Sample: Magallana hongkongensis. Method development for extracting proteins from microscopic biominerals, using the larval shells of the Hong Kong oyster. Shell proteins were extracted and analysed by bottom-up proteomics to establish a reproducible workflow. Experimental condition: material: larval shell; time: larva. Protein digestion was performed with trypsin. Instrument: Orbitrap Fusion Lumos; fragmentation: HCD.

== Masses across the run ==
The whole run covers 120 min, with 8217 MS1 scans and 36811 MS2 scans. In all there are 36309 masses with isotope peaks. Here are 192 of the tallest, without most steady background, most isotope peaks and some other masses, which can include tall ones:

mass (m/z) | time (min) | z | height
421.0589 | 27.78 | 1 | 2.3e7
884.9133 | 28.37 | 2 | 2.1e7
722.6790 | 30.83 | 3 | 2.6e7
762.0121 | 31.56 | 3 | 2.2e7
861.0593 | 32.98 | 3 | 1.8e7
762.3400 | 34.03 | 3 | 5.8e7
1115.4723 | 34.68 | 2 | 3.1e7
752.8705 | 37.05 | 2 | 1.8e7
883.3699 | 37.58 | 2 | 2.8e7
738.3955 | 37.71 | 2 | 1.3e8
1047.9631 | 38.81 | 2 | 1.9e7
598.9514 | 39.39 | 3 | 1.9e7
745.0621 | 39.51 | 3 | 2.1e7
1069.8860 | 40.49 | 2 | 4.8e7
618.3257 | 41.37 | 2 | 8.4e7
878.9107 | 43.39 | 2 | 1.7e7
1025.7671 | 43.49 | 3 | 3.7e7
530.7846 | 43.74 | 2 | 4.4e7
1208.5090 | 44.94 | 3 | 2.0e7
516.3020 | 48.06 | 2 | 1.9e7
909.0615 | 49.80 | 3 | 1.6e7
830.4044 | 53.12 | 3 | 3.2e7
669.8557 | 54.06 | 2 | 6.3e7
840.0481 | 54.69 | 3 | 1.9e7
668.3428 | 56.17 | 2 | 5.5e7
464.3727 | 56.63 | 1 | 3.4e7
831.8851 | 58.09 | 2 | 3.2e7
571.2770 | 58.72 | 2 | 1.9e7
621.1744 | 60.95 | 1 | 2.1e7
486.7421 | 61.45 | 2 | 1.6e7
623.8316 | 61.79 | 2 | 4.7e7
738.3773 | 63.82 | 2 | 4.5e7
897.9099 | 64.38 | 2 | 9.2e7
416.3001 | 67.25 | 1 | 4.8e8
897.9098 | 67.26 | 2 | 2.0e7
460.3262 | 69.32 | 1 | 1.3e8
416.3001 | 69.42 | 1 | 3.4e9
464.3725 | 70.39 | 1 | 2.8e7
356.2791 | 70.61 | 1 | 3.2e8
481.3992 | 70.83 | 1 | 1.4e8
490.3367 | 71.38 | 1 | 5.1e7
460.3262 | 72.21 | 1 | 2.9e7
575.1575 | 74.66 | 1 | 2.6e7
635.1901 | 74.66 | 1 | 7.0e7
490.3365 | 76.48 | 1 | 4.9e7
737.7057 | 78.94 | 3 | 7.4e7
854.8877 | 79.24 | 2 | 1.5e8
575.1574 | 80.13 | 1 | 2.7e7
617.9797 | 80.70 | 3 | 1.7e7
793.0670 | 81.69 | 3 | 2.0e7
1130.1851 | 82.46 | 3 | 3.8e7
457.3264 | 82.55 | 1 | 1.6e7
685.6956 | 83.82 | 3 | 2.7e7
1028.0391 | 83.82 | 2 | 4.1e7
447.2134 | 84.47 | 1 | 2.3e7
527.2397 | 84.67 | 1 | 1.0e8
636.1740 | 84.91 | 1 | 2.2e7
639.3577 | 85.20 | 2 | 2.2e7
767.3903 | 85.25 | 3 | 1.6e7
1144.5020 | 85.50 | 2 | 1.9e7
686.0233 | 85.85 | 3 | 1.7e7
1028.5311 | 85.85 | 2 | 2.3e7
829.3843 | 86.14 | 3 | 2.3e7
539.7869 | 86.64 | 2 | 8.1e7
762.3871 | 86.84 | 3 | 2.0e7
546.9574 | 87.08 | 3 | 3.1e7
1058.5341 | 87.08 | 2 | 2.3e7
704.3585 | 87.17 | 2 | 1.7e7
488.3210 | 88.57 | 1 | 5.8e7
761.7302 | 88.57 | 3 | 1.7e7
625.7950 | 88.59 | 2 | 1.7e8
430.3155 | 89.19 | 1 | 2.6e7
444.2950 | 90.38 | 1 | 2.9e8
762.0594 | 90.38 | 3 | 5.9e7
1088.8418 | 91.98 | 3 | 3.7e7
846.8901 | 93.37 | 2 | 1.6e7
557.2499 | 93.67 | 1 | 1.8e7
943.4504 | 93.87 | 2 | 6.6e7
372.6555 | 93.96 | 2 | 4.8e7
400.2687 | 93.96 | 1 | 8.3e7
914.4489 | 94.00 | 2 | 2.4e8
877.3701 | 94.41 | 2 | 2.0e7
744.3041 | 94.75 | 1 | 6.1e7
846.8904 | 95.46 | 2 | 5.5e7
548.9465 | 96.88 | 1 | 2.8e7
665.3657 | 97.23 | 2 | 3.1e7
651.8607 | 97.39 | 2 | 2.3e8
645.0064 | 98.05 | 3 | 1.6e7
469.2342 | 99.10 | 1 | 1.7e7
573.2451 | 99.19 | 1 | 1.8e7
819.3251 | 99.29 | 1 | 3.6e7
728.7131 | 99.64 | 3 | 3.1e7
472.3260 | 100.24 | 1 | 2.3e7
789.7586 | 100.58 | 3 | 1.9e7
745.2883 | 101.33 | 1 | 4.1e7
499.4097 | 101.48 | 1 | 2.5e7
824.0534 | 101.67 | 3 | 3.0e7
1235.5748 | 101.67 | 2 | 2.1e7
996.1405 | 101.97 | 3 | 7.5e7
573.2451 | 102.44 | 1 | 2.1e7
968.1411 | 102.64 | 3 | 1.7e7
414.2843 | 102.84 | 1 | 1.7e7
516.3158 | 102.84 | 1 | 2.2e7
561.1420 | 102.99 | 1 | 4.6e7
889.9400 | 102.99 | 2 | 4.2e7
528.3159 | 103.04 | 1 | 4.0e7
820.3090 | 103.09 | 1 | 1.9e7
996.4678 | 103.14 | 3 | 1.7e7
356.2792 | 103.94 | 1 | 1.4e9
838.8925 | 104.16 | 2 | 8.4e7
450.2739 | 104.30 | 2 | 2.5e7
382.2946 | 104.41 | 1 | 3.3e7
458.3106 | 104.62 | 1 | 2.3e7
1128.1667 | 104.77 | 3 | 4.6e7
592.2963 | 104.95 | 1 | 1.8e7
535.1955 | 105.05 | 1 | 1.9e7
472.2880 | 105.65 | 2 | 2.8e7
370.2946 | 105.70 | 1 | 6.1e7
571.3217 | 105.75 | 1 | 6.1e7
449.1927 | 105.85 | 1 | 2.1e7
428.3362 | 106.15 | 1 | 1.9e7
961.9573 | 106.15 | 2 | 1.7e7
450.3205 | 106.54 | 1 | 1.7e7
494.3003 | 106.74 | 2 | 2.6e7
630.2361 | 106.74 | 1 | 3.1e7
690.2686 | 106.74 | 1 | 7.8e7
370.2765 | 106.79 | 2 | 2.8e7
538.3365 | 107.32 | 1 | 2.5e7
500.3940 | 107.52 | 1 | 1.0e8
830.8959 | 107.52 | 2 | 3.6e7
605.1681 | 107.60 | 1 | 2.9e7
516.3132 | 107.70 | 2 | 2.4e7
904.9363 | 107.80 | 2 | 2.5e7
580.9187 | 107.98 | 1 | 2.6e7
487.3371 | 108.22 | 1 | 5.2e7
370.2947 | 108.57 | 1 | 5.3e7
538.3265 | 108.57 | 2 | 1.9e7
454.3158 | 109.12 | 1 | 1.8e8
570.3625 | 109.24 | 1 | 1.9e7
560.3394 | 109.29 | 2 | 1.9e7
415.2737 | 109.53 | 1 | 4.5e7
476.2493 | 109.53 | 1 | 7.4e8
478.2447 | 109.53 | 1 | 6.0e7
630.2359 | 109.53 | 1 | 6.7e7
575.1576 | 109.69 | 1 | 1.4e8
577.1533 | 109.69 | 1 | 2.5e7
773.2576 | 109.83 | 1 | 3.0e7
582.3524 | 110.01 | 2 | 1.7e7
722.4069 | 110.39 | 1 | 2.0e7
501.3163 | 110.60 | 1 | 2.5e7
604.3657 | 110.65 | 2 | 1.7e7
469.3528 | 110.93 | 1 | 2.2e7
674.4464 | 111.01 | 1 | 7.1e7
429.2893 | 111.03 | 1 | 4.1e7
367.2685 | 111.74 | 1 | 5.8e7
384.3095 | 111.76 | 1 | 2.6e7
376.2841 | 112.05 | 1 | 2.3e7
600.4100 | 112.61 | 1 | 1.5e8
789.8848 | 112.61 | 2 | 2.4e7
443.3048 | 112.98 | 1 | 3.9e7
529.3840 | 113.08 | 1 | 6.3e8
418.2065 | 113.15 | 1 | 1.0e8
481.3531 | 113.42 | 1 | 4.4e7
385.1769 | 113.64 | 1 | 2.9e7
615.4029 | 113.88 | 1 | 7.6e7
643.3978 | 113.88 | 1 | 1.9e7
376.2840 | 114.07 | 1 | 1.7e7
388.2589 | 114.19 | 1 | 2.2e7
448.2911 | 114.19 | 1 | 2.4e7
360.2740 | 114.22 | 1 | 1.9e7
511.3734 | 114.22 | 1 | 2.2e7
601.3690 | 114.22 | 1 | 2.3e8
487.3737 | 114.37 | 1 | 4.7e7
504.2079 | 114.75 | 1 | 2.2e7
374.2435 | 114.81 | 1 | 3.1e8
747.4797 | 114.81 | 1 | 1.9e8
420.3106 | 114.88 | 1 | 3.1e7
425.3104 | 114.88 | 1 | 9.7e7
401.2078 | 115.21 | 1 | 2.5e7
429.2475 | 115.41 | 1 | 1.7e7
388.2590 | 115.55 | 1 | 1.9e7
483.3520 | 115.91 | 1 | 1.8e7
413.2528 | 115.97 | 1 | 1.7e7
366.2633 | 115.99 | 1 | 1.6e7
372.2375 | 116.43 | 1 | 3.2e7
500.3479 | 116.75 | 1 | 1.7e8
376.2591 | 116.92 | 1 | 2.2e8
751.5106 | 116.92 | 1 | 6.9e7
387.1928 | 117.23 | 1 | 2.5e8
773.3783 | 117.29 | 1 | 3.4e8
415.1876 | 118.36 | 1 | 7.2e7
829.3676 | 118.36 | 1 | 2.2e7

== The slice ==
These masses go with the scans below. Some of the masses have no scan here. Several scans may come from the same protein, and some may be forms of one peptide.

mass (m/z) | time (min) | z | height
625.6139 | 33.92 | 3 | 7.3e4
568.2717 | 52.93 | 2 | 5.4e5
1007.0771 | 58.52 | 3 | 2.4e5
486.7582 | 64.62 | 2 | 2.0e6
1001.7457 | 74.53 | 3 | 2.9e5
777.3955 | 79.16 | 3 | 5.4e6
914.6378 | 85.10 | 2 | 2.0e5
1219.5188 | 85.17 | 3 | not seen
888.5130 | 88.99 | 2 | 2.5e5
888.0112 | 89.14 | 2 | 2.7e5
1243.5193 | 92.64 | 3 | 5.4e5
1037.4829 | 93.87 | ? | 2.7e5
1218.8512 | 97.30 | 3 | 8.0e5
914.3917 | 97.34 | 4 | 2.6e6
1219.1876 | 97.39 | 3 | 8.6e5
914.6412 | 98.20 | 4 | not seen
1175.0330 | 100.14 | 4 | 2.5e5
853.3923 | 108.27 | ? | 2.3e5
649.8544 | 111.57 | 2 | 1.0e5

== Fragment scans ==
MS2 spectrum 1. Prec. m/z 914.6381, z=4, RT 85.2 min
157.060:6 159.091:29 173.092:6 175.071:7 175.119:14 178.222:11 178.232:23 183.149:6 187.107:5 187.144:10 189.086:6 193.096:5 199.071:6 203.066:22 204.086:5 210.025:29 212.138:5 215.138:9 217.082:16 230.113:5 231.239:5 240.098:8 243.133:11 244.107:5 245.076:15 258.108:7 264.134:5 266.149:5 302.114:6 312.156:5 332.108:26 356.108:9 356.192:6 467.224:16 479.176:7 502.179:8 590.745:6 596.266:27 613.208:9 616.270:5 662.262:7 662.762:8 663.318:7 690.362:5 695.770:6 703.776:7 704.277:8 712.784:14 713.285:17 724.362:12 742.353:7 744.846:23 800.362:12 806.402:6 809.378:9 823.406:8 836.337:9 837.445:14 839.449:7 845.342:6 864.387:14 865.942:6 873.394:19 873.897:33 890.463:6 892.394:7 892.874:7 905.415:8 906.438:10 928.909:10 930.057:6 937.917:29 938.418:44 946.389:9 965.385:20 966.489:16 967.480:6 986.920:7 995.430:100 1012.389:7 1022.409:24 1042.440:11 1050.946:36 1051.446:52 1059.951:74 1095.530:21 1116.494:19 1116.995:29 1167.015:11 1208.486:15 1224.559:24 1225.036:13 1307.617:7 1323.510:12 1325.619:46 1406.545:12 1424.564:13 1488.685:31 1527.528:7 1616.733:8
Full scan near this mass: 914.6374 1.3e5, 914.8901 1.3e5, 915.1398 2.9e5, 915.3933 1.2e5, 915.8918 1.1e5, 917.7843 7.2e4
Marked peaks: 175.12 (y1 +R); 467.22 (y3 +YE); 596.27 (y4 +E); 724.36 (y5 +K); 837.45 (y6 +L); 966.49 (y7 +E); 1095.53 (y8 +E); 1325.62 (y10 +TE); 663.32 (y10 2+); 1488.69 (y11 +Y); 744.85 (y11 2+); 1616.73 (y12 +Q); 873.39 (y13 2+ +E); 937.92 (y14 2+ +E); 995.43 (y15 2+ +N(deam)); 1059.95 (y16 2+ +E); 1116.49 (y17 2+ +L); 1167.02 (y18 2+ +T); 892.87 (y28 4+); 203.07 (b2 +SD); 332.11 (b3 +E); 479.18 (b4 +F); 836.34 (b7 +NKD); 965.39 (b8 +E); 1022.41 (b9 +G); 1208.49 (b10 +W); 1323.51 (b11 +D); 662.26 (b11 2+); 1424.56 (b12 +T); 712.78 (b12 2+); 1307.62 (y10-H2O); 800.36 (y12-NH3 2+); 864.39 (y13-H2O 2+); 928.91 (y14-H2O 2+); 986.92 (y15-NH3 2+); 1050.95 (y16-H2O 2+); 1051.45 (y16-NH3 2+); 1406.55 (b12-H2O); 703.78 (b12-H2O 2+); 175.07 (a2); 187.14 (int TL-CO); 189.09 (int DT-CO); 199.07 (int DT-H2O); 215.14 (int TL); 217.08 (int DT); 230.11 (int EQ-CO); 240.10 (int EQ-H2O); 243.13 (int LE); 244.11 (int GW); 245.08 (int DE); 258.11 (int EQ); 302.11 (int WD); 502.18 (int N(deam)EEQ); 159.09 (Imm-W); 662.76 (b11 2+ isotope); 704.28 (b12-H2O 2+ isotope); 713.29 (b12 2+ isotope); 873.90 (y13 2+ isotope); 938.42 (y14 2+ isotope); 1117.00 (y17 2+ isotope)
Top hit: SDEFNKDEGWDTLEN(deam)EEQYTEEELKEYER (confident)

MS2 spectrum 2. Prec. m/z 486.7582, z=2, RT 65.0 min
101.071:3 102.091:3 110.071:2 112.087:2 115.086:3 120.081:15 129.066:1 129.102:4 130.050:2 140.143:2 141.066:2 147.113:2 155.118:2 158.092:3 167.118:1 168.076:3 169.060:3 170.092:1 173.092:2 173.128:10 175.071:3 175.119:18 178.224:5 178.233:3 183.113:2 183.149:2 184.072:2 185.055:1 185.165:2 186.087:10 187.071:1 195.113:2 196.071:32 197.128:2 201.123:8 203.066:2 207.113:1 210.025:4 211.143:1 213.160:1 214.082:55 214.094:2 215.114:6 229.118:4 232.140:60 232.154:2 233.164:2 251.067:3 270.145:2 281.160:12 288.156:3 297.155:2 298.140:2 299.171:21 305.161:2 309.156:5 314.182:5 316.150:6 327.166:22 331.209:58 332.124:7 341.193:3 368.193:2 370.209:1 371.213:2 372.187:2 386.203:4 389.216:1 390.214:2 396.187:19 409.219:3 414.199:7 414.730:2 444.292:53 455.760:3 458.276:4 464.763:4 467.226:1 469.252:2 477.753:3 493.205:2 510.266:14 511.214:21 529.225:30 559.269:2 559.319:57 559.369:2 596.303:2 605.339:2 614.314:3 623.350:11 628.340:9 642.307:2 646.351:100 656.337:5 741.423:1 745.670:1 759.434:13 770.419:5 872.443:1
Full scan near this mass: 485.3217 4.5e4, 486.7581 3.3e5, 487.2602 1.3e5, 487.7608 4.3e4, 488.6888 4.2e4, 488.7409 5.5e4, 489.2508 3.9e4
Marked peaks: 175.12 (y1 +R); 232.14 (y2 +G); 331.21 (y3 +V); 444.29 (y4 +L); 529.23 (b5); 642.31 (b6 +L); 158.09 (y1-NH3); 215.11 (y2-NH3); 314.18 (y3-NH3); 770.42 (y7-H2O); 386.20 (y7-NH3 2+); 511.21 (b5-H2O); 614.31 (a6); 477.75 (prec-H2O 2+); 101.07 (Imm-Q); 112.09 (Imm-R-NH3)
Top hit: SPSEQLVGR (doubtful)

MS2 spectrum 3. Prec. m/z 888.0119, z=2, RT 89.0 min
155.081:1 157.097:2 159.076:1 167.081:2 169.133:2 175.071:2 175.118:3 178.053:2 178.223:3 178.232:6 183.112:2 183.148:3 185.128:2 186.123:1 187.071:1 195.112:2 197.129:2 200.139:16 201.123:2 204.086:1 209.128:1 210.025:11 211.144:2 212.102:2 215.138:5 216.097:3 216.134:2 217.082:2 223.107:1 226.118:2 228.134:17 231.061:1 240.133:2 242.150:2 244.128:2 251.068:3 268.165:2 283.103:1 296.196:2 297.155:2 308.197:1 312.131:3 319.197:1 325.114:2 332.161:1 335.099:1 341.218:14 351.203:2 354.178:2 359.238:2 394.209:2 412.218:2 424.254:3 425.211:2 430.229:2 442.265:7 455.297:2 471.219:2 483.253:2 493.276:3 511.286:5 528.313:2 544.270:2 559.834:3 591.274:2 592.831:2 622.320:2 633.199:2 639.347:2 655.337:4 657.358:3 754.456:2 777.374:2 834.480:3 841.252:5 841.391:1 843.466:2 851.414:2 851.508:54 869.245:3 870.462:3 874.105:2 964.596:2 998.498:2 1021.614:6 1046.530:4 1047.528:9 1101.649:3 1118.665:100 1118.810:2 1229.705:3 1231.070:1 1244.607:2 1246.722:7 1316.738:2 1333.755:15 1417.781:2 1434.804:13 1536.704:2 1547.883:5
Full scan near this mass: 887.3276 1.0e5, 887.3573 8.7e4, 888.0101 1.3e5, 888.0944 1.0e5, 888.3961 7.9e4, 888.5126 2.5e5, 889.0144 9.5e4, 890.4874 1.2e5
Marked peaks: 175.12 (y1 +R); 359.24 (y3 +LA); 754.46 (y7); 851.51 (y8 +P); 964.60 (y9 +L); 1021.61 (y10 +G); 1118.67 (y11 +P); 559.83 (y11 2+); 1246.72 (y12 +Q); 1333.76 (y13 +S); 1434.80 (y14 +T); 1547.88 (y15 +L); 228.13 (b2 +NI); 341.22 (b3 +L); 442.27 (b4 +T); 657.36 (b6 +SQ); 834.48 (y8-NH3); 1101.65 (y11-NH3); 1229.71 (y12-NH3); 1316.74 (y13-NH3); 1417.78 (y14-NH3); 424.25 (b4-H2O); 511.29 (b5-H2O); 639.35 (b6-H2O); 200.14 (a2); 155.08 (int PG); 183.15 (int LP-CO); 185.13 (int LA); 197.13 (int LT-H2O); 211.14 (int LP); 215.14 (int LT); 216.10 (int SQ); 226.12 (int QP); 242.15 (int LQ); 268.17 (int PGL); 430.23 (int LTSQ); 493.28 (int PGPLQ)
Top hit: NILTSQPGLPGPLQLAR (confident)

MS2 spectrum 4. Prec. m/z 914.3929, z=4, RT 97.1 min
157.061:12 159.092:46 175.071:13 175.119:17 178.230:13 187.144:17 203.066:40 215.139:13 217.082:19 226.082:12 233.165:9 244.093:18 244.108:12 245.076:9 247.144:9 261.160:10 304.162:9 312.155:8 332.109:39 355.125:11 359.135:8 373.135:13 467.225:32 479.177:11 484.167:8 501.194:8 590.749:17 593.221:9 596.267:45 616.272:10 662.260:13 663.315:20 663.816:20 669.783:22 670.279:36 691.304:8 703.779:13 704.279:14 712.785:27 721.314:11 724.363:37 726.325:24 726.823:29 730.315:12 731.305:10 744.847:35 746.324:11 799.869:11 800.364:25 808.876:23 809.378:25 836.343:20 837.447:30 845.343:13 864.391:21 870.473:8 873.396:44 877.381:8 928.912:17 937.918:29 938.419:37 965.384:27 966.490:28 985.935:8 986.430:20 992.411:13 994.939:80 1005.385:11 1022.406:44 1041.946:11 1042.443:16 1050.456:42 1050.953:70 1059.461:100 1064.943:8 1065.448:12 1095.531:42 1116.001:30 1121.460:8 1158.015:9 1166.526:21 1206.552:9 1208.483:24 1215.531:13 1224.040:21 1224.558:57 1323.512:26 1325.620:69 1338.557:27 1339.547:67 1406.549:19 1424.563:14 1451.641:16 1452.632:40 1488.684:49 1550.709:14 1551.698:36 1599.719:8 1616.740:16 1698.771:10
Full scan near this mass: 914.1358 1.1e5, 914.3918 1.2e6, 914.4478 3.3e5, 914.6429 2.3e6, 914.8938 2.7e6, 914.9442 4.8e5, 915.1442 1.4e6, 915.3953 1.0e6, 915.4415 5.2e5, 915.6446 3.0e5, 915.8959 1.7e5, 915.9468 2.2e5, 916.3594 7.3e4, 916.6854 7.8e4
Relative to scan 1, this peptide measures about 0.98 Da lighter. Recurring here: that scan's y8, y10, y10 2+, y11, y11 2+, y12, y13 2+ and y14 2+. Shifted by that mass, divided by the ion's charge: scan 1's y15 2+ to 994.94, y16 2+ to 1059.46, y17 2+ to 1116.00, y18 2+ to 1166.53.
Marked peaks: 175.12 (y1 +R); 304.16 (y2 +E); 467.23 (y3 +Y); 596.27 (y4 +E); 724.36 (y5 +K); 837.45 (y6 +L); 966.49 (y7 +E); 1095.53 (y8 +E); 1325.62 (y10 +TE); 663.32 (y10 2+); 1488.68 (y11 +Y); 744.85 (y11 2+); 1616.74 (y12 +Q); 808.88 (y12 2+); 873.40 (y13 2+ +E); 937.92 (y14 2+ +E); 994.94 (y15 2+ +N); 1059.46 (y16 2+ +E); 1116.00 (y17 2+ +L); 1166.53 (y18 2+ +T); 1224.04 (y19 2+ +D); 203.07 (b2 +SD); 332.11 (b3 +E); 479.18 (b4 +F); 593.22 (b5 +N); 721.31 (b6 +K); 836.34 (b7 +D); 965.38 (b8 +E); 1022.41 (b9 +G); 1208.48 (b10 +W); 1323.51 (b11 +D); 662.26 (b11 2+); 1424.56 (b12 +T); 712.79 (b12 2+); 1599.72 (y12-NH3); 799.87 (y12-H2O 2+); 800.36 (y12-NH3 2+); 864.39 (y13-H2O 2+); 928.91 (y14-H2O 2+); 985.94 (y15-H2O 2+); 986.43 (y15-NH3 2+); 1050.46 (y16-H2O 2+); 1050.95 (y16-NH3 2+); 1158.02 (y18-NH3 2+); 1215.53 (y19-NH3 2+); 1005.39 (b9-NH3); 1406.55 (b12-H2O); 703.78 (b12-H2O 2+); 175.07 (a2); 187.14 (int TL-CO); 215.14 (int TL); 217.08 (int DT); 226.08 (int EN-H2O); 244.09 (int EN); 244.11 (int GW); 245.08 (int DE); 355.13 (int ENE-H2O); 359.14 (int GWD); 373.14 (int ENE); 501.19 (int NEEQ); 159.09 (Imm-W); 663.82 (y10 2+ isotope); 704.28 (b12-H2O 2+ isotope); 809.38 (y12 2+ isotope); 938.42 (y14 2+ isotope)
Top hit: SDEFNKDEGWDTLENEEQYTEEELKEYER (confident)

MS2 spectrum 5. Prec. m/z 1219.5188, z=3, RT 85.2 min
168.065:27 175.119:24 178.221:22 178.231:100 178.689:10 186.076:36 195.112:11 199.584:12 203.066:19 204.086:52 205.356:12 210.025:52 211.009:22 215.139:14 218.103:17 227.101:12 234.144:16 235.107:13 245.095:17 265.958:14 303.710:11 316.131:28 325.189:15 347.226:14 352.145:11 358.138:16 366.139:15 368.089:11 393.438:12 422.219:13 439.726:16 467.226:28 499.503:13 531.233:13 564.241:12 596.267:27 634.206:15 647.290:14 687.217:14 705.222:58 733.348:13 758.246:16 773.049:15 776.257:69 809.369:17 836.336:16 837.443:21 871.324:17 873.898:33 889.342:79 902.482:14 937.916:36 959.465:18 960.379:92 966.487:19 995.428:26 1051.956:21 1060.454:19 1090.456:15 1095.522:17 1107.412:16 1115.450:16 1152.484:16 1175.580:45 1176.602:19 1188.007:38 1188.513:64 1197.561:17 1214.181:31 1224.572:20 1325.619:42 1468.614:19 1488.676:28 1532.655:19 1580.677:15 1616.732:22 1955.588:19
Marked peaks: 175.12 (y1 +R); 467.23 (y3 +YE); 596.27 (y4 +E); 837.44 (y6 +LK); 966.49 (y7 +E); 1095.52 (y8 +E); 1224.57 (y9 +E); 1325.62 (y10 +T); 1488.68 (y11 +Y); 1616.73 (y12 +Q); 937.92 (y14 2+ +EE); 995.43 (y15 2+ +N(deam)); 203.07 (b2 +SD); 836.34 (b7); 1580.68 (y25-NH3 2+)
Top hit: SDEFNKDEGWDTLEN(deam)EEQYTEEELKEYER picked at isotope +1 (fairly confident)

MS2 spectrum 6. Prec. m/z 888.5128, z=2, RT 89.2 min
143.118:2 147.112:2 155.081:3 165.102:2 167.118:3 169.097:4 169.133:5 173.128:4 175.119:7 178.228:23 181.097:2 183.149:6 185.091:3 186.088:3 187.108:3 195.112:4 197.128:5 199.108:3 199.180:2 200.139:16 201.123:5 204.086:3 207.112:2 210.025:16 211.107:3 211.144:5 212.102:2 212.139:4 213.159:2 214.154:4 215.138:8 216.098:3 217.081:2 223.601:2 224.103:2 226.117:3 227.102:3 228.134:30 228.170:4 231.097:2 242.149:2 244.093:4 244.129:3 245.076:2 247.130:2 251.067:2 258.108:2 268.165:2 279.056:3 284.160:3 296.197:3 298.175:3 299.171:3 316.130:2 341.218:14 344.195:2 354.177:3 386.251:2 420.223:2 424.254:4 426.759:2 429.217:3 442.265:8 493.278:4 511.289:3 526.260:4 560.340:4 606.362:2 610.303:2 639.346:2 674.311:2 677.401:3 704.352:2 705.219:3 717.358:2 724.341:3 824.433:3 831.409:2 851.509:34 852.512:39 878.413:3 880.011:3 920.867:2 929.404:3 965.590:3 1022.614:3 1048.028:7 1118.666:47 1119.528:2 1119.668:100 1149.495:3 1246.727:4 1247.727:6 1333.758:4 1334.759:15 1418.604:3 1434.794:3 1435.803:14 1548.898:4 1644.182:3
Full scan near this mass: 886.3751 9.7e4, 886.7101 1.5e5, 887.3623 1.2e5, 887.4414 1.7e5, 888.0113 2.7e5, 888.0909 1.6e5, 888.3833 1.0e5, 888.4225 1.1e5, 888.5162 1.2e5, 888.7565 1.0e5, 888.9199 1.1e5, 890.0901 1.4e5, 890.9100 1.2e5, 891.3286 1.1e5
Marked peaks: 175.12 (y1 +R); 851.51 (y8); 1118.67 (y11 +PGL); 1246.73 (y12 +Q); 1333.76 (y13 +S); 1434.79 (y14 +T); 228.13 (b2 +NI); 341.22 (b3 +L); 442.27 (b4 +T); 211.11 (b2-NH3); 424.25 (b4-H2O); 511.29 (b5-H2O); 639.35 (b6-H2O); 200.14 (a2); 268.17 (int PGL); 493.28 (int PGPLQ); 606.36 (int PGPLQL); 852.51 (y8 isotope); 1119.67 (y11 isotope); 1247.73 (y12 isotope); 1334.76 (y13 isotope); 1435.80 (y14 isotope)
Top hit: NILTSQPGLPGPLQLAR picked at isotope +1 (fairly confident)

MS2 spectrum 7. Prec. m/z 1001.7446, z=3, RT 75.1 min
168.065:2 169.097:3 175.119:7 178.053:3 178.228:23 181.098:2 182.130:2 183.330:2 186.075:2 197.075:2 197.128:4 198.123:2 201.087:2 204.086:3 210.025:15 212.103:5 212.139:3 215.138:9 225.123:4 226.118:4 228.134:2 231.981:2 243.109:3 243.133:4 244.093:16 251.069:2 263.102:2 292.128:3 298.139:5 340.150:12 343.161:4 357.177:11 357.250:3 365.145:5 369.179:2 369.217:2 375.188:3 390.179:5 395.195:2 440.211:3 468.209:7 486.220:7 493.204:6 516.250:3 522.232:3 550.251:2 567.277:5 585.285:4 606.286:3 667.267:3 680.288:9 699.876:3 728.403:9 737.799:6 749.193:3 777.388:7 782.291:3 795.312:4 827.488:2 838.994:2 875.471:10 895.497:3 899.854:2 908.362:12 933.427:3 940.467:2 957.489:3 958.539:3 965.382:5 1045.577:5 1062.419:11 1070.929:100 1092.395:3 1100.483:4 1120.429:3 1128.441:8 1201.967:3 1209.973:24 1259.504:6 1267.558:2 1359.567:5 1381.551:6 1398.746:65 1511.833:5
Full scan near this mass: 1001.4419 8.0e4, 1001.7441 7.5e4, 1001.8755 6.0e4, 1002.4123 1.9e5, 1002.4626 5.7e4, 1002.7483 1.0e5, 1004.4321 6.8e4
Marked peaks: 175.12 (y1 +R); 522.23 (y4 +EMS); 1359.57 (y10); 680.29 (y10 2+); 737.80 (y11 2+ +D); 795.31 (y12 2+ +D); 908.36 (y14 2+ +PE); 965.38 (y15 2+ +N); 1070.93 (y17 2+ +PN); 1128.44 (y18 2+ +D); 1209.97 (y19 2+ +Y); 1259.50 (y20 2+ +V); 243.13 (b2 +EL); 486.22 (b4 +DQ); 585.29 (b5 +V); 899.85 (y14-NH3 2+); 1062.42 (y17-NH3 2+); 225.12 (b2-H2O); 340.15 (b3-H2O); 468.21 (b4-H2O); 567.28 (b5-H2O); 1267.56 (b11-H2O); 215.14 (a2); 212.10 (int PN); 228.13 (int QV); 244.09 (int DQ); 343.16 (int DQV); 357.18 (int LDQ); 667.27 (int PNNPED)
Top hit: ELDQVYDPNNPEDDMEERYEEMSR (confident)

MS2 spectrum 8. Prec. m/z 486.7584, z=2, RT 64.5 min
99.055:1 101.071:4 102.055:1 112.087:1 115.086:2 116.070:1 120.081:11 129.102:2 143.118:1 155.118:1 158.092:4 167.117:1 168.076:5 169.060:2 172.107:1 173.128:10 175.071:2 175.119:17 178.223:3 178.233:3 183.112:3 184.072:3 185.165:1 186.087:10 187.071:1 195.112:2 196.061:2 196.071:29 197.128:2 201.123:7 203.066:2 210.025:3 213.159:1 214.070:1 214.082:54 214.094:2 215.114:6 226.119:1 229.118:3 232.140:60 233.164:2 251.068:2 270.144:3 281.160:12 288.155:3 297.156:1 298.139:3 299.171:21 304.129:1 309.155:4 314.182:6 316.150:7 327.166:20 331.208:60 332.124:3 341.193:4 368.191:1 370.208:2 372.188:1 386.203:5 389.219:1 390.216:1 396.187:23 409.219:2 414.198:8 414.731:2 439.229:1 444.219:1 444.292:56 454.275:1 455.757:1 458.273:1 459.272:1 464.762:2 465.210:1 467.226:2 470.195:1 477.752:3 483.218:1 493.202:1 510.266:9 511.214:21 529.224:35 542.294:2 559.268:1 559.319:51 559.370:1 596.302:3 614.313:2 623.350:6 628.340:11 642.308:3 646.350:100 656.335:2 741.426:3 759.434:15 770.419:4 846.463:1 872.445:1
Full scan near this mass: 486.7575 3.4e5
Marked peaks: none
Top hit: unassigned

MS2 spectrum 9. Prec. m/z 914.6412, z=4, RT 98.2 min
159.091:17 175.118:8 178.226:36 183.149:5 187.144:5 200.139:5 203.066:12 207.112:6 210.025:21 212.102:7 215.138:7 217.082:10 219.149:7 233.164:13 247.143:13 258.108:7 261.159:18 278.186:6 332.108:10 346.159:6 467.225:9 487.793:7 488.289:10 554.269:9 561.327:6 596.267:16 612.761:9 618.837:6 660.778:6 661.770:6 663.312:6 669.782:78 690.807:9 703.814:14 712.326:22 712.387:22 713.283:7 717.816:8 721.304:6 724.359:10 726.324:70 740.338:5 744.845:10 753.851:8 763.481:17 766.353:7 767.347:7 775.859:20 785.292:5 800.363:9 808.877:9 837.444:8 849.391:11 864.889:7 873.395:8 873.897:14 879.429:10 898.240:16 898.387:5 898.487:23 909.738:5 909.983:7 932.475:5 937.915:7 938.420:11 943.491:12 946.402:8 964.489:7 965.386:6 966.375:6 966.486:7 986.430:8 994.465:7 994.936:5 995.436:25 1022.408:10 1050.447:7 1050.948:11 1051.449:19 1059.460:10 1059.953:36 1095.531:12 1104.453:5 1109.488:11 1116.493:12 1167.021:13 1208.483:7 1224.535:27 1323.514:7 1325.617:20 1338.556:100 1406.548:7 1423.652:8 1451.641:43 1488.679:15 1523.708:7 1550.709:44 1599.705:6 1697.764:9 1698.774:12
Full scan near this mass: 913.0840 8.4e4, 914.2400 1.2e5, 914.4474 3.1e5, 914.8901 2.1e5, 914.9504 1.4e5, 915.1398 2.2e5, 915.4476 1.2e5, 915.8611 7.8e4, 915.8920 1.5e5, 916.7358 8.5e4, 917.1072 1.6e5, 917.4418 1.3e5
Same precursor as scan 1, but 13 min later. Shared peaks include scan 1's y11, y11 2+, y13 2+, y14 2+, y15 2+, y16 2+, y17 2+ and y18 2+.
Marked peaks: 175.12 (y1 +R); 467.23 (y3 +YE); 596.27 (y4 +E); 724.36 (y5 +K); 837.44 (y6 +L); 966.49 (y7 +E); 1095.53 (y8 +E); 1325.62 (y10 +TE); 663.31 (y10 2+); 1488.68 (y11 +Y); 744.85 (y11 2+); 808.88 (y12 2+ +Q); 873.40 (y13 2+ +E); 937.92 (y14 2+ +E); 995.44 (y15 2+ +N(deam)); 1059.95 (y16 2+ +E); 1116.49 (y17 2+ +L); 1167.02 (y18 2+ +T); 1224.54 (y19 2+ +D); 203.07 (b2 +SD); 332.11 (b3 +E); 965.39 (b8); 1022.41 (b9 +G); 1208.48 (b10 +W); 1323.51 (b11 +D); 1599.71 (y12-NH3); 800.36 (y12-NH3 2+); 864.89 (y13-NH3 2+); 986.43 (y15-H2O 2+); 1050.95 (y16-H2O 2+); 1051.45 (y16-NH3 2+); 1406.55 (b12-H2O); 159.09 (Imm-W); 873.90 (y13 2+ isotope); 938.42 (y14 2+ isotope)
Top hit: SDEFNKDEGWDTLEN(deam)EEQYTEEELKEYER (fairly confident)

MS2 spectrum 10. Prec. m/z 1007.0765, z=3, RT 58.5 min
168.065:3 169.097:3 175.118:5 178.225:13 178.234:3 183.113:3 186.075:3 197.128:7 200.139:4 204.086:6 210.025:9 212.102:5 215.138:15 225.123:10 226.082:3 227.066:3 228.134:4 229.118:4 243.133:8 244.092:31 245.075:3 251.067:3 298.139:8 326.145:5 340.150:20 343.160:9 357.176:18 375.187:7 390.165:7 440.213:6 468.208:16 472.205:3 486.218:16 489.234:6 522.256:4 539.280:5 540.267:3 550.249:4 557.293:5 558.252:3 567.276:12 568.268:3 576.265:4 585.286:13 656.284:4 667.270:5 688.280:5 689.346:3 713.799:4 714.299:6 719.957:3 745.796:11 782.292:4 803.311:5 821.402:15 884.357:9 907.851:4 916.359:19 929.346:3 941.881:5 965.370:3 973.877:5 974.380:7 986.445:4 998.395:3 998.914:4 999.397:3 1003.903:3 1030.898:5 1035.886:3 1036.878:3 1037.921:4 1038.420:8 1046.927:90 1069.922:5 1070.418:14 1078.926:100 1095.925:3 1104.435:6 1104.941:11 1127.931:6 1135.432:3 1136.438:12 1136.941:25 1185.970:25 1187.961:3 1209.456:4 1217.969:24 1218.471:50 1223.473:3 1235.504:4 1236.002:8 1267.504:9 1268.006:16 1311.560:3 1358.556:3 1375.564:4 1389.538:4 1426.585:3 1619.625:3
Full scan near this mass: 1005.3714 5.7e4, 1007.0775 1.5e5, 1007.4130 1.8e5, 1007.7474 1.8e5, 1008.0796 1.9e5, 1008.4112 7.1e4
Relative to scan 7, the neutral mass is about 16.00 Da heavier. Shared peaks include that scan's b2, b4, b5 and y1. Moved by the same mass, divided by the ion's charge: that scan's y10 to 1375.56, y10 2+ to 688.28, y11 2+ to 745.80, y12 2+ to 803.31, y14 2+ to 916.36.
Marked peaks: 175.12 (y1 +R); 667.27 (y5); 1375.56 (y10); 688.28 (y10 2+); 745.80 (y11 2+ +D); 803.31 (y12 2+ +D); 916.36 (y14 2+ +PE); 1078.93 (y17 2+ +PNN); 1136.44 (y18 2+ +D); 1217.97 (y19 2+ +Y); 1267.50 (y20 2+ +V); 243.13 (b2 +EL); 486.22 (b4 +DQ); 585.29 (b5 +V); 1311.56 (y10-CH4SO); 656.28 (y10-CH4SO 2+); 1426.59 (y11-CH4SO); 713.80 (y11-CH4SO 2+); 884.36 (y14-CH4SO 2+); 907.85 (y14-NH3 2+); 1046.93 (y17-CH4SO 2+); 1069.92 (y17-H2O 2+); 1070.42 (y17-NH3 2+); 1104.44 (y18-CH4SO 2+); 1127.93 (y18-NH3 2+); 1185.97 (y19-CH4SO 2+); 1209.46 (y19-NH3 2+); 1235.50 (y20-CH4SO 2+); 225.12 (b2-H2O); 340.15 (b3-H2O); 468.21 (b4-H2O); 567.28 (b5-H2O); 215.14 (a2); 557.29 (a5); 326.15 (int PNN); 343.16 (int DQV); 357.18 (int LDQ); 714.30 (y11-CH4SO 2+ isotope); 1104.94 (y18-CH4SO 2+ isotope); 1136.94 (y18 2+ isotope); 1218.47 (y19 2+ isotope); 1236.00 (y20-CH4SO 2+ isotope); 1268.01 (y20 2+ isotope)
Top hit: ELDQVYDPNNPEDDMEERYEEM(ox)SR (fairly confident); else ELDQVYDPNNPEDDM(ox)EERYEEMSR (doubtful)
Too few site-determining ions to place the modification firmly.

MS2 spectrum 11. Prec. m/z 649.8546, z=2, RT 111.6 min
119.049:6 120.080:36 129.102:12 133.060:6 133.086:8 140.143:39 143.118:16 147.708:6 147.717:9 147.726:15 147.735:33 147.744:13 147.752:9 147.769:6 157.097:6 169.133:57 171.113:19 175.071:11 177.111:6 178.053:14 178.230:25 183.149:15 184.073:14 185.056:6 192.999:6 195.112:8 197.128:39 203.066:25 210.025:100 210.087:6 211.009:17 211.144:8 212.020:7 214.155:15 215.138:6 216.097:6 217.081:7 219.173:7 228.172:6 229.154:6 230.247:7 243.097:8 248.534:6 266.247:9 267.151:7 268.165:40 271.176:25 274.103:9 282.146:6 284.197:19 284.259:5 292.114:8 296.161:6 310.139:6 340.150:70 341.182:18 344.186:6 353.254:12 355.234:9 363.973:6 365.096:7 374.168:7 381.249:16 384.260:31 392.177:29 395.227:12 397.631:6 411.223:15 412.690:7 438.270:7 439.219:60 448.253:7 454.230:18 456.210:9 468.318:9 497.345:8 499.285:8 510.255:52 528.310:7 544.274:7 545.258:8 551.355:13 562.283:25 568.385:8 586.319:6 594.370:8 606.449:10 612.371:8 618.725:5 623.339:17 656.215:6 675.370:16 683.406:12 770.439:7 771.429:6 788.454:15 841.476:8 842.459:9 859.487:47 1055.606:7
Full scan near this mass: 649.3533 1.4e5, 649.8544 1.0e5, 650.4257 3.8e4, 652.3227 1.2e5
Marked peaks: none
Top hit: no reliable match

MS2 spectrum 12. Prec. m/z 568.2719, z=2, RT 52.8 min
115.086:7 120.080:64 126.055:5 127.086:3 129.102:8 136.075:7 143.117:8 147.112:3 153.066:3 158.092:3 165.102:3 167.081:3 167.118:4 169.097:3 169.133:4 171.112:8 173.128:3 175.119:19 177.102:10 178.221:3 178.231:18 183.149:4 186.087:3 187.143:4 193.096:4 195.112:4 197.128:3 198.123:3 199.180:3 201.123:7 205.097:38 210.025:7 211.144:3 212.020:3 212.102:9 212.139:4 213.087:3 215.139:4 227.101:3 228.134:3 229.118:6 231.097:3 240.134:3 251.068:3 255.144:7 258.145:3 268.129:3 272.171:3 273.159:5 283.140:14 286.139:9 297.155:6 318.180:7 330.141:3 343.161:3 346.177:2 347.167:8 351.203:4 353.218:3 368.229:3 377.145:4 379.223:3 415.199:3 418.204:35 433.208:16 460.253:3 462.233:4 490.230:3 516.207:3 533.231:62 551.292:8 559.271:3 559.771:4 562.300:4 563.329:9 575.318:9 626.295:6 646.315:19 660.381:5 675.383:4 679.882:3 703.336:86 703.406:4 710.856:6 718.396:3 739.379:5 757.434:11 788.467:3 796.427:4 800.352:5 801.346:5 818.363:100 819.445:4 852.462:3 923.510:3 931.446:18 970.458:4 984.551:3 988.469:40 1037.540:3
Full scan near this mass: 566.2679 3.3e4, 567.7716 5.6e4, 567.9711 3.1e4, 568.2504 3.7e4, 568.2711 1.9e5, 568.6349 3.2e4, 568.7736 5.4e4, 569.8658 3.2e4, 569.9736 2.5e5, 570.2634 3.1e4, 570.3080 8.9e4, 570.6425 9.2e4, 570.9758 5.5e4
Marked peaks: 175.12 (y1 +R); 347.17 (y3 +GD); 418.20 (y4 +A); 533.23 (y5 +D); 646.32 (y6 +I); 703.34 (y7 +G); 818.36 (y8 +D); 931.45 (y9 +L); 988.47 (y10 +G); 205.10 (b2 +FG); 318.18 (b3 +L); 433.21 (b4 +D); 490.23 (b5 +G); 158.09 (y1-NH3); 330.14 (y3-NH3); 516.21 (y5-NH3); 800.35 (y8-H2O); 970.46 (y10-H2O); 415.20 (b4-H2O); 177.10 (a2); 462.23 (a5); 559.27 (prec-H2O 2+); 143.12 (int GL-CO); 171.11 (int GL); 201.12 (int LD-CO); 229.12 (int LD); 286.14 (int GLD); 343.16 (int GLDG); 120.08 (Imm-F); 559.77 (prec-H2O 2+ isotope)
Top hit: FGLDGIDAGDR (confident)

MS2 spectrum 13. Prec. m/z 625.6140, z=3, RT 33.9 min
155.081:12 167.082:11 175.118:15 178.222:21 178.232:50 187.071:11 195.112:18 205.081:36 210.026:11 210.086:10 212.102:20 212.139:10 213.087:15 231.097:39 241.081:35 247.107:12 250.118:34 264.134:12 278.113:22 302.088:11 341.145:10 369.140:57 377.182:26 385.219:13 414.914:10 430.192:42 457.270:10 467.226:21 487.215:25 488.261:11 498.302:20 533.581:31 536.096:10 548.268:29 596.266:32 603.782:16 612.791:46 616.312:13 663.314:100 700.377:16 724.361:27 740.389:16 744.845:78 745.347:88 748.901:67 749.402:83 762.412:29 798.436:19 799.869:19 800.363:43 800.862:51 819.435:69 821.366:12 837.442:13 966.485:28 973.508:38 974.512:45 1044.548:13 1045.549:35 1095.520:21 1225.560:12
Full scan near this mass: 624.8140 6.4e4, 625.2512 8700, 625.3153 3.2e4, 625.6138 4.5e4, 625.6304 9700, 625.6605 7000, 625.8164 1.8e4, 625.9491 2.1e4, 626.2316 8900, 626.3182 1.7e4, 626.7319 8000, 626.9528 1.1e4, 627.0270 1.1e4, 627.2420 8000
Compared with scan 4, the neutral mass is about 1779.72 Da lighter. Recurring here: that scan's y3, y4, y5, y6, y7, y8, y10 2+ and y11 2+.
Marked peaks: 175.12 (y1 +R); 467.23 (y3 +YE); 596.27 (y4 +E); 724.36 (y5 +K); 837.44 (y6 +L); 966.49 (y7 +E); 1095.52 (y8 +E); 548.27 (y8 2+); 612.79 (y9 2+ +E); 663.31 (y10 2+ +T); 744.85 (y11 2+ +Y); 819.44 (y6-H2O); 603.78 (y9-H2O 2+); 799.87 (y12-H2O 2+); 800.36 (y12-NH3 2+); 241.08 (b2-H2O); 369.14 (b3-H2O); 231.10 (a2); 745.35 (y11 2+ isotope); 800.86 (y12-NH3 2+ isotope)
Top hit: EEQYTEEELKEYER (confident)

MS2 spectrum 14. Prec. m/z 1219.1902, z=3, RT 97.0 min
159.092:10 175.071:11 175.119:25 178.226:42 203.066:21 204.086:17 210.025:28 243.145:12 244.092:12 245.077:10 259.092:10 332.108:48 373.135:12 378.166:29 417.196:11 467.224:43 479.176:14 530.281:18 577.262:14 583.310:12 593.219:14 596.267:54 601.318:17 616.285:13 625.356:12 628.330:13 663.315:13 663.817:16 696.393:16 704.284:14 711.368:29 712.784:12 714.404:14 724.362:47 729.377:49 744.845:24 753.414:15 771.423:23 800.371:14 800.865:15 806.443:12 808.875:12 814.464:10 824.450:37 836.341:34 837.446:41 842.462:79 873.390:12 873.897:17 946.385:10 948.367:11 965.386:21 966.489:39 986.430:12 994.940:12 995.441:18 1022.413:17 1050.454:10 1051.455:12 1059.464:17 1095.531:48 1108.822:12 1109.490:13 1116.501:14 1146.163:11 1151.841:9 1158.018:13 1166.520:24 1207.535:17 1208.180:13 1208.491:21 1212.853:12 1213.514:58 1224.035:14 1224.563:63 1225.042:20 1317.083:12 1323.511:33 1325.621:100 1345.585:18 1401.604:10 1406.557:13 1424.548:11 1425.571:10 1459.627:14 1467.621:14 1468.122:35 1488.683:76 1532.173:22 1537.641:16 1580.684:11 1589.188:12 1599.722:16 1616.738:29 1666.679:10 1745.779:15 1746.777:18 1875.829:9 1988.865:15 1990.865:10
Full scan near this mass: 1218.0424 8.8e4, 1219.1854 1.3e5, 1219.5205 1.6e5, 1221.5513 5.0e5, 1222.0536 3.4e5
Marked peaks: 175.12 (y1 +R); 467.22 (y3 +YE); 596.27 (y4 +E); 724.36 (y5 +K); 837.45 (y6 +L); 966.49 (y7 +E); 1095.53 (y8 +E); 1224.56 (y9 +E); 1325.62 (y10 +T); 663.32 (y10 2+); 1488.68 (y11 +Y); 744.85 (y11 2+); 1616.74 (y12 +Q); 808.88 (y12 2+); 1745.78 (y13 +E); 873.39 (y13 2+); 1988.87 (y15 +NE); 994.94 (y15 2+); 1059.46 (y16 2+ +E); 1166.52 (y18 2+ +TL); 1224.04 (y19 2+ +D); 1317.08 (y20 2+ +W); 1345.59 (y21 2+ +G); 1467.62 (y23 2+ +DE); 203.07 (b2 +SD); 332.11 (b3 +E); 479.18 (b4 +F); 593.22 (b5 +N); 836.34 (b7 +KD); 965.39 (b8 +E); 1022.41 (b9 +G); 1208.49 (b10 +W); 1323.51 (b11 +D); 1424.55 (b12 +T); 712.78 (b12 2+); 1537.64 (b13 +L); 1666.68 (b14 +E); 1207.54 (y9-NH3); 1599.72 (y12-NH3); 800.37 (y12-NH3 2+); 986.43 (y15-NH3 2+); 1050.45 (y16-H2O 2+); 1158.02 (y18-NH3 2+); 1401.60 (y22-NH3 2+); 704.28 (b6-NH3); 948.37 (b8-NH3); 1406.56 (b12-H2O); 946.39 (b16-H2O 2+); 175.07 (a2); 1212.85 (prec-H2O 3+); 243.15 (int NK); 244.09 (int EN); 245.08 (int DE); 259.09 (int EE); 373.14 (int ENE); 159.09 (Imm-W); 663.82 (y10 2+ isotope); 800.87 (y12-NH3 2+ isotope); 873.90 (y13 2+ isotope); 995.44 (y15 2+ isotope); 1468.12 (y23 2+ isotope); 1746.78 (y13 isotope)
Top hit: SDEFNKDEGWDTLENEEQYTEEELKEYER picked at isotope +1 (confident)

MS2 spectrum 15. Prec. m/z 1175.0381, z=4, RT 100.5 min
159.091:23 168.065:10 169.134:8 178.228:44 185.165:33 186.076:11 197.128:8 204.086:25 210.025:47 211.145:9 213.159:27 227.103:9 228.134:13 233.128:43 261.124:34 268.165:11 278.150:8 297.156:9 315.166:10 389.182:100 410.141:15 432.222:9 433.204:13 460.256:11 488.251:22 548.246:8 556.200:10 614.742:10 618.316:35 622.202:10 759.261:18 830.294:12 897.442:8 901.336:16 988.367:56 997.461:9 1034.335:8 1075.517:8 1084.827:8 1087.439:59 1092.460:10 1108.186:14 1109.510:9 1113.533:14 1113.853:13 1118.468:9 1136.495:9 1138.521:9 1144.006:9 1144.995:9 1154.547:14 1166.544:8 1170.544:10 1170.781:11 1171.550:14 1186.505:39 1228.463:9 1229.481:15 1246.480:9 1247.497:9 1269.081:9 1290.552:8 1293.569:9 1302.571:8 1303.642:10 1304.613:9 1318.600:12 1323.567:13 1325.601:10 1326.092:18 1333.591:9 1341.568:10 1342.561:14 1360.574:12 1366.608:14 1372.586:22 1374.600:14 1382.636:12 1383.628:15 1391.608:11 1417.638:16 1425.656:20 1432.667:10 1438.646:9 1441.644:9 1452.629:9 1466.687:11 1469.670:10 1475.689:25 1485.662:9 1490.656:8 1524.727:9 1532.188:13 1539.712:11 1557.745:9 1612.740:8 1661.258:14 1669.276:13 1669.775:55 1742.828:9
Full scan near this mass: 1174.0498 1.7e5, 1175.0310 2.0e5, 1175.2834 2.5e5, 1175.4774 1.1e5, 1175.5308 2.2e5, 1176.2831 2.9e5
Marked peaks: none
Top hit: no peptide assigned

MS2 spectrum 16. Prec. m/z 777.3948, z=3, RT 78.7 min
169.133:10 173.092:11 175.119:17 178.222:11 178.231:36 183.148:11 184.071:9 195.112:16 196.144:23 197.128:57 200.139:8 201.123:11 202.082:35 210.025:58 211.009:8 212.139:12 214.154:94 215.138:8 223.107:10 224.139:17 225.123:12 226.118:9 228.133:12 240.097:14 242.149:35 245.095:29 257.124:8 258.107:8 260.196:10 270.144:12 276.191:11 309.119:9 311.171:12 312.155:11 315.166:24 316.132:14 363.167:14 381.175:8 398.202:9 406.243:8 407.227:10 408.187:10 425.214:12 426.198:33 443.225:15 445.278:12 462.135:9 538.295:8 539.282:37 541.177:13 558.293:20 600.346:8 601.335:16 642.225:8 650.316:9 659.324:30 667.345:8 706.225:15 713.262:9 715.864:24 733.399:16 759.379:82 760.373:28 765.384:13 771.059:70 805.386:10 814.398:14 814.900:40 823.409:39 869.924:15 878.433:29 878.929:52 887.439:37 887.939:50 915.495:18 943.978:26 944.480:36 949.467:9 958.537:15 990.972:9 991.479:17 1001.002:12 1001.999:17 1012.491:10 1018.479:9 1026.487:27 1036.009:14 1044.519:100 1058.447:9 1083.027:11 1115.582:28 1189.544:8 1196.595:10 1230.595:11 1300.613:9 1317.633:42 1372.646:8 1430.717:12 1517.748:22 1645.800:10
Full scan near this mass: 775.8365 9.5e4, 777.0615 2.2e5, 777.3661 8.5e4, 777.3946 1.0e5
Marked peaks: none
Top hit: not identified
Several fragments fit a peptide of similar m/z: QISNLQQSISDAEQRGENALK, charge 3, m/z 777.06; its peaks: 242.15 (b2); 260.20 (y2); 443.23 (b4); 445.28 (y4); 915.50 (y8); 1115.58 (y10); 1317.63 (y12); 1430.72 (y13); 1517.75 (y14)

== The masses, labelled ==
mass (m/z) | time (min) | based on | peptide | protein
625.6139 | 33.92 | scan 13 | EEQYTEEELKEYER | EF-hand domain-containing protein (A0A8W8N8A7)
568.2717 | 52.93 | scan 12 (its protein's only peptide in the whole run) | FGLDGIDAGDR | Uncharacterized protein (A0A8W8KB47) (rests on one peptide)
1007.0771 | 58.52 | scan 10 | ELDQVYDPNNPEDDMEERYEEM(ox)SR (site uncertain) | EF-hand domain-containing protein (A0A8W8N8A7)
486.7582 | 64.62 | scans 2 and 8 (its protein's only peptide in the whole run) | SPSEQLVGR (only a guess) | Heat shock 70 kDa protein 12A (A0A8W8P4Q1), if the peptide is right (rests on one peptide)
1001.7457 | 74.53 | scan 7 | ELDQVYDPNNPEDDMEERYEEMSR | EF-hand domain-containing protein (A0A8W8N8A7)
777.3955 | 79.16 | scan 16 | unknown | -
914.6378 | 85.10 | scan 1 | SDEFNKDEGWDTLEN(deam)EEQYTEEELKEYER | EF-hand domain-containing protein (A0A8W8N8A7)
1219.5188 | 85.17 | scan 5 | SDEFNKDEGWDTLEN(deam)EEQYTEEELKEYER picked at isotope +1 | EF-hand domain-containing protein (A0A8W8N8A7)
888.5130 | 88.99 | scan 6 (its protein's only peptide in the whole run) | NILTSQPGLPGPLQLAR picked at isotope +1 | GH18 domain-containing protein (A0A8W8KTP4) (rests on one peptide)
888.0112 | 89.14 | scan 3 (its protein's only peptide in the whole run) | NILTSQPGLPGPLQLAR | GH18 domain-containing protein (A0A8W8KTP4) (rests on one peptide)
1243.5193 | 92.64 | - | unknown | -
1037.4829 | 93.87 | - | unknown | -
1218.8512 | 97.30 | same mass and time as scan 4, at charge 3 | SDEFNKDEGWDTLENEEQYTEEELKEYER | EF-hand domain-containing protein (A0A8W8N8A7)
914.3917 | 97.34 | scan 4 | SDEFNKDEGWDTLENEEQYTEEELKEYER | EF-hand domain-containing protein (A0A8W8N8A7)
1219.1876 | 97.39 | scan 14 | SDEFNKDEGWDTLENEEQYTEEELKEYER picked at isotope +1 | EF-hand domain-containing protein (A0A8W8N8A7)
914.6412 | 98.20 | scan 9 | SDEFNKDEGWDTLEN(deam)EEQYTEEELKEYER | EF-hand domain-containing protein (A0A8W8N8A7)
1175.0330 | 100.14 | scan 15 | unknown | -
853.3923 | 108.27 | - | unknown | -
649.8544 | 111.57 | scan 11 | unknown | -

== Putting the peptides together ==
- Scans 1, 4, 5, 7, 9, 10, 13 and 14: 3 peptides of EF-hand domain-containing protein (A0A8W8N8A7, Magallana gigas). These scans cover residues 259-282 and 310-338 of its 575 residues.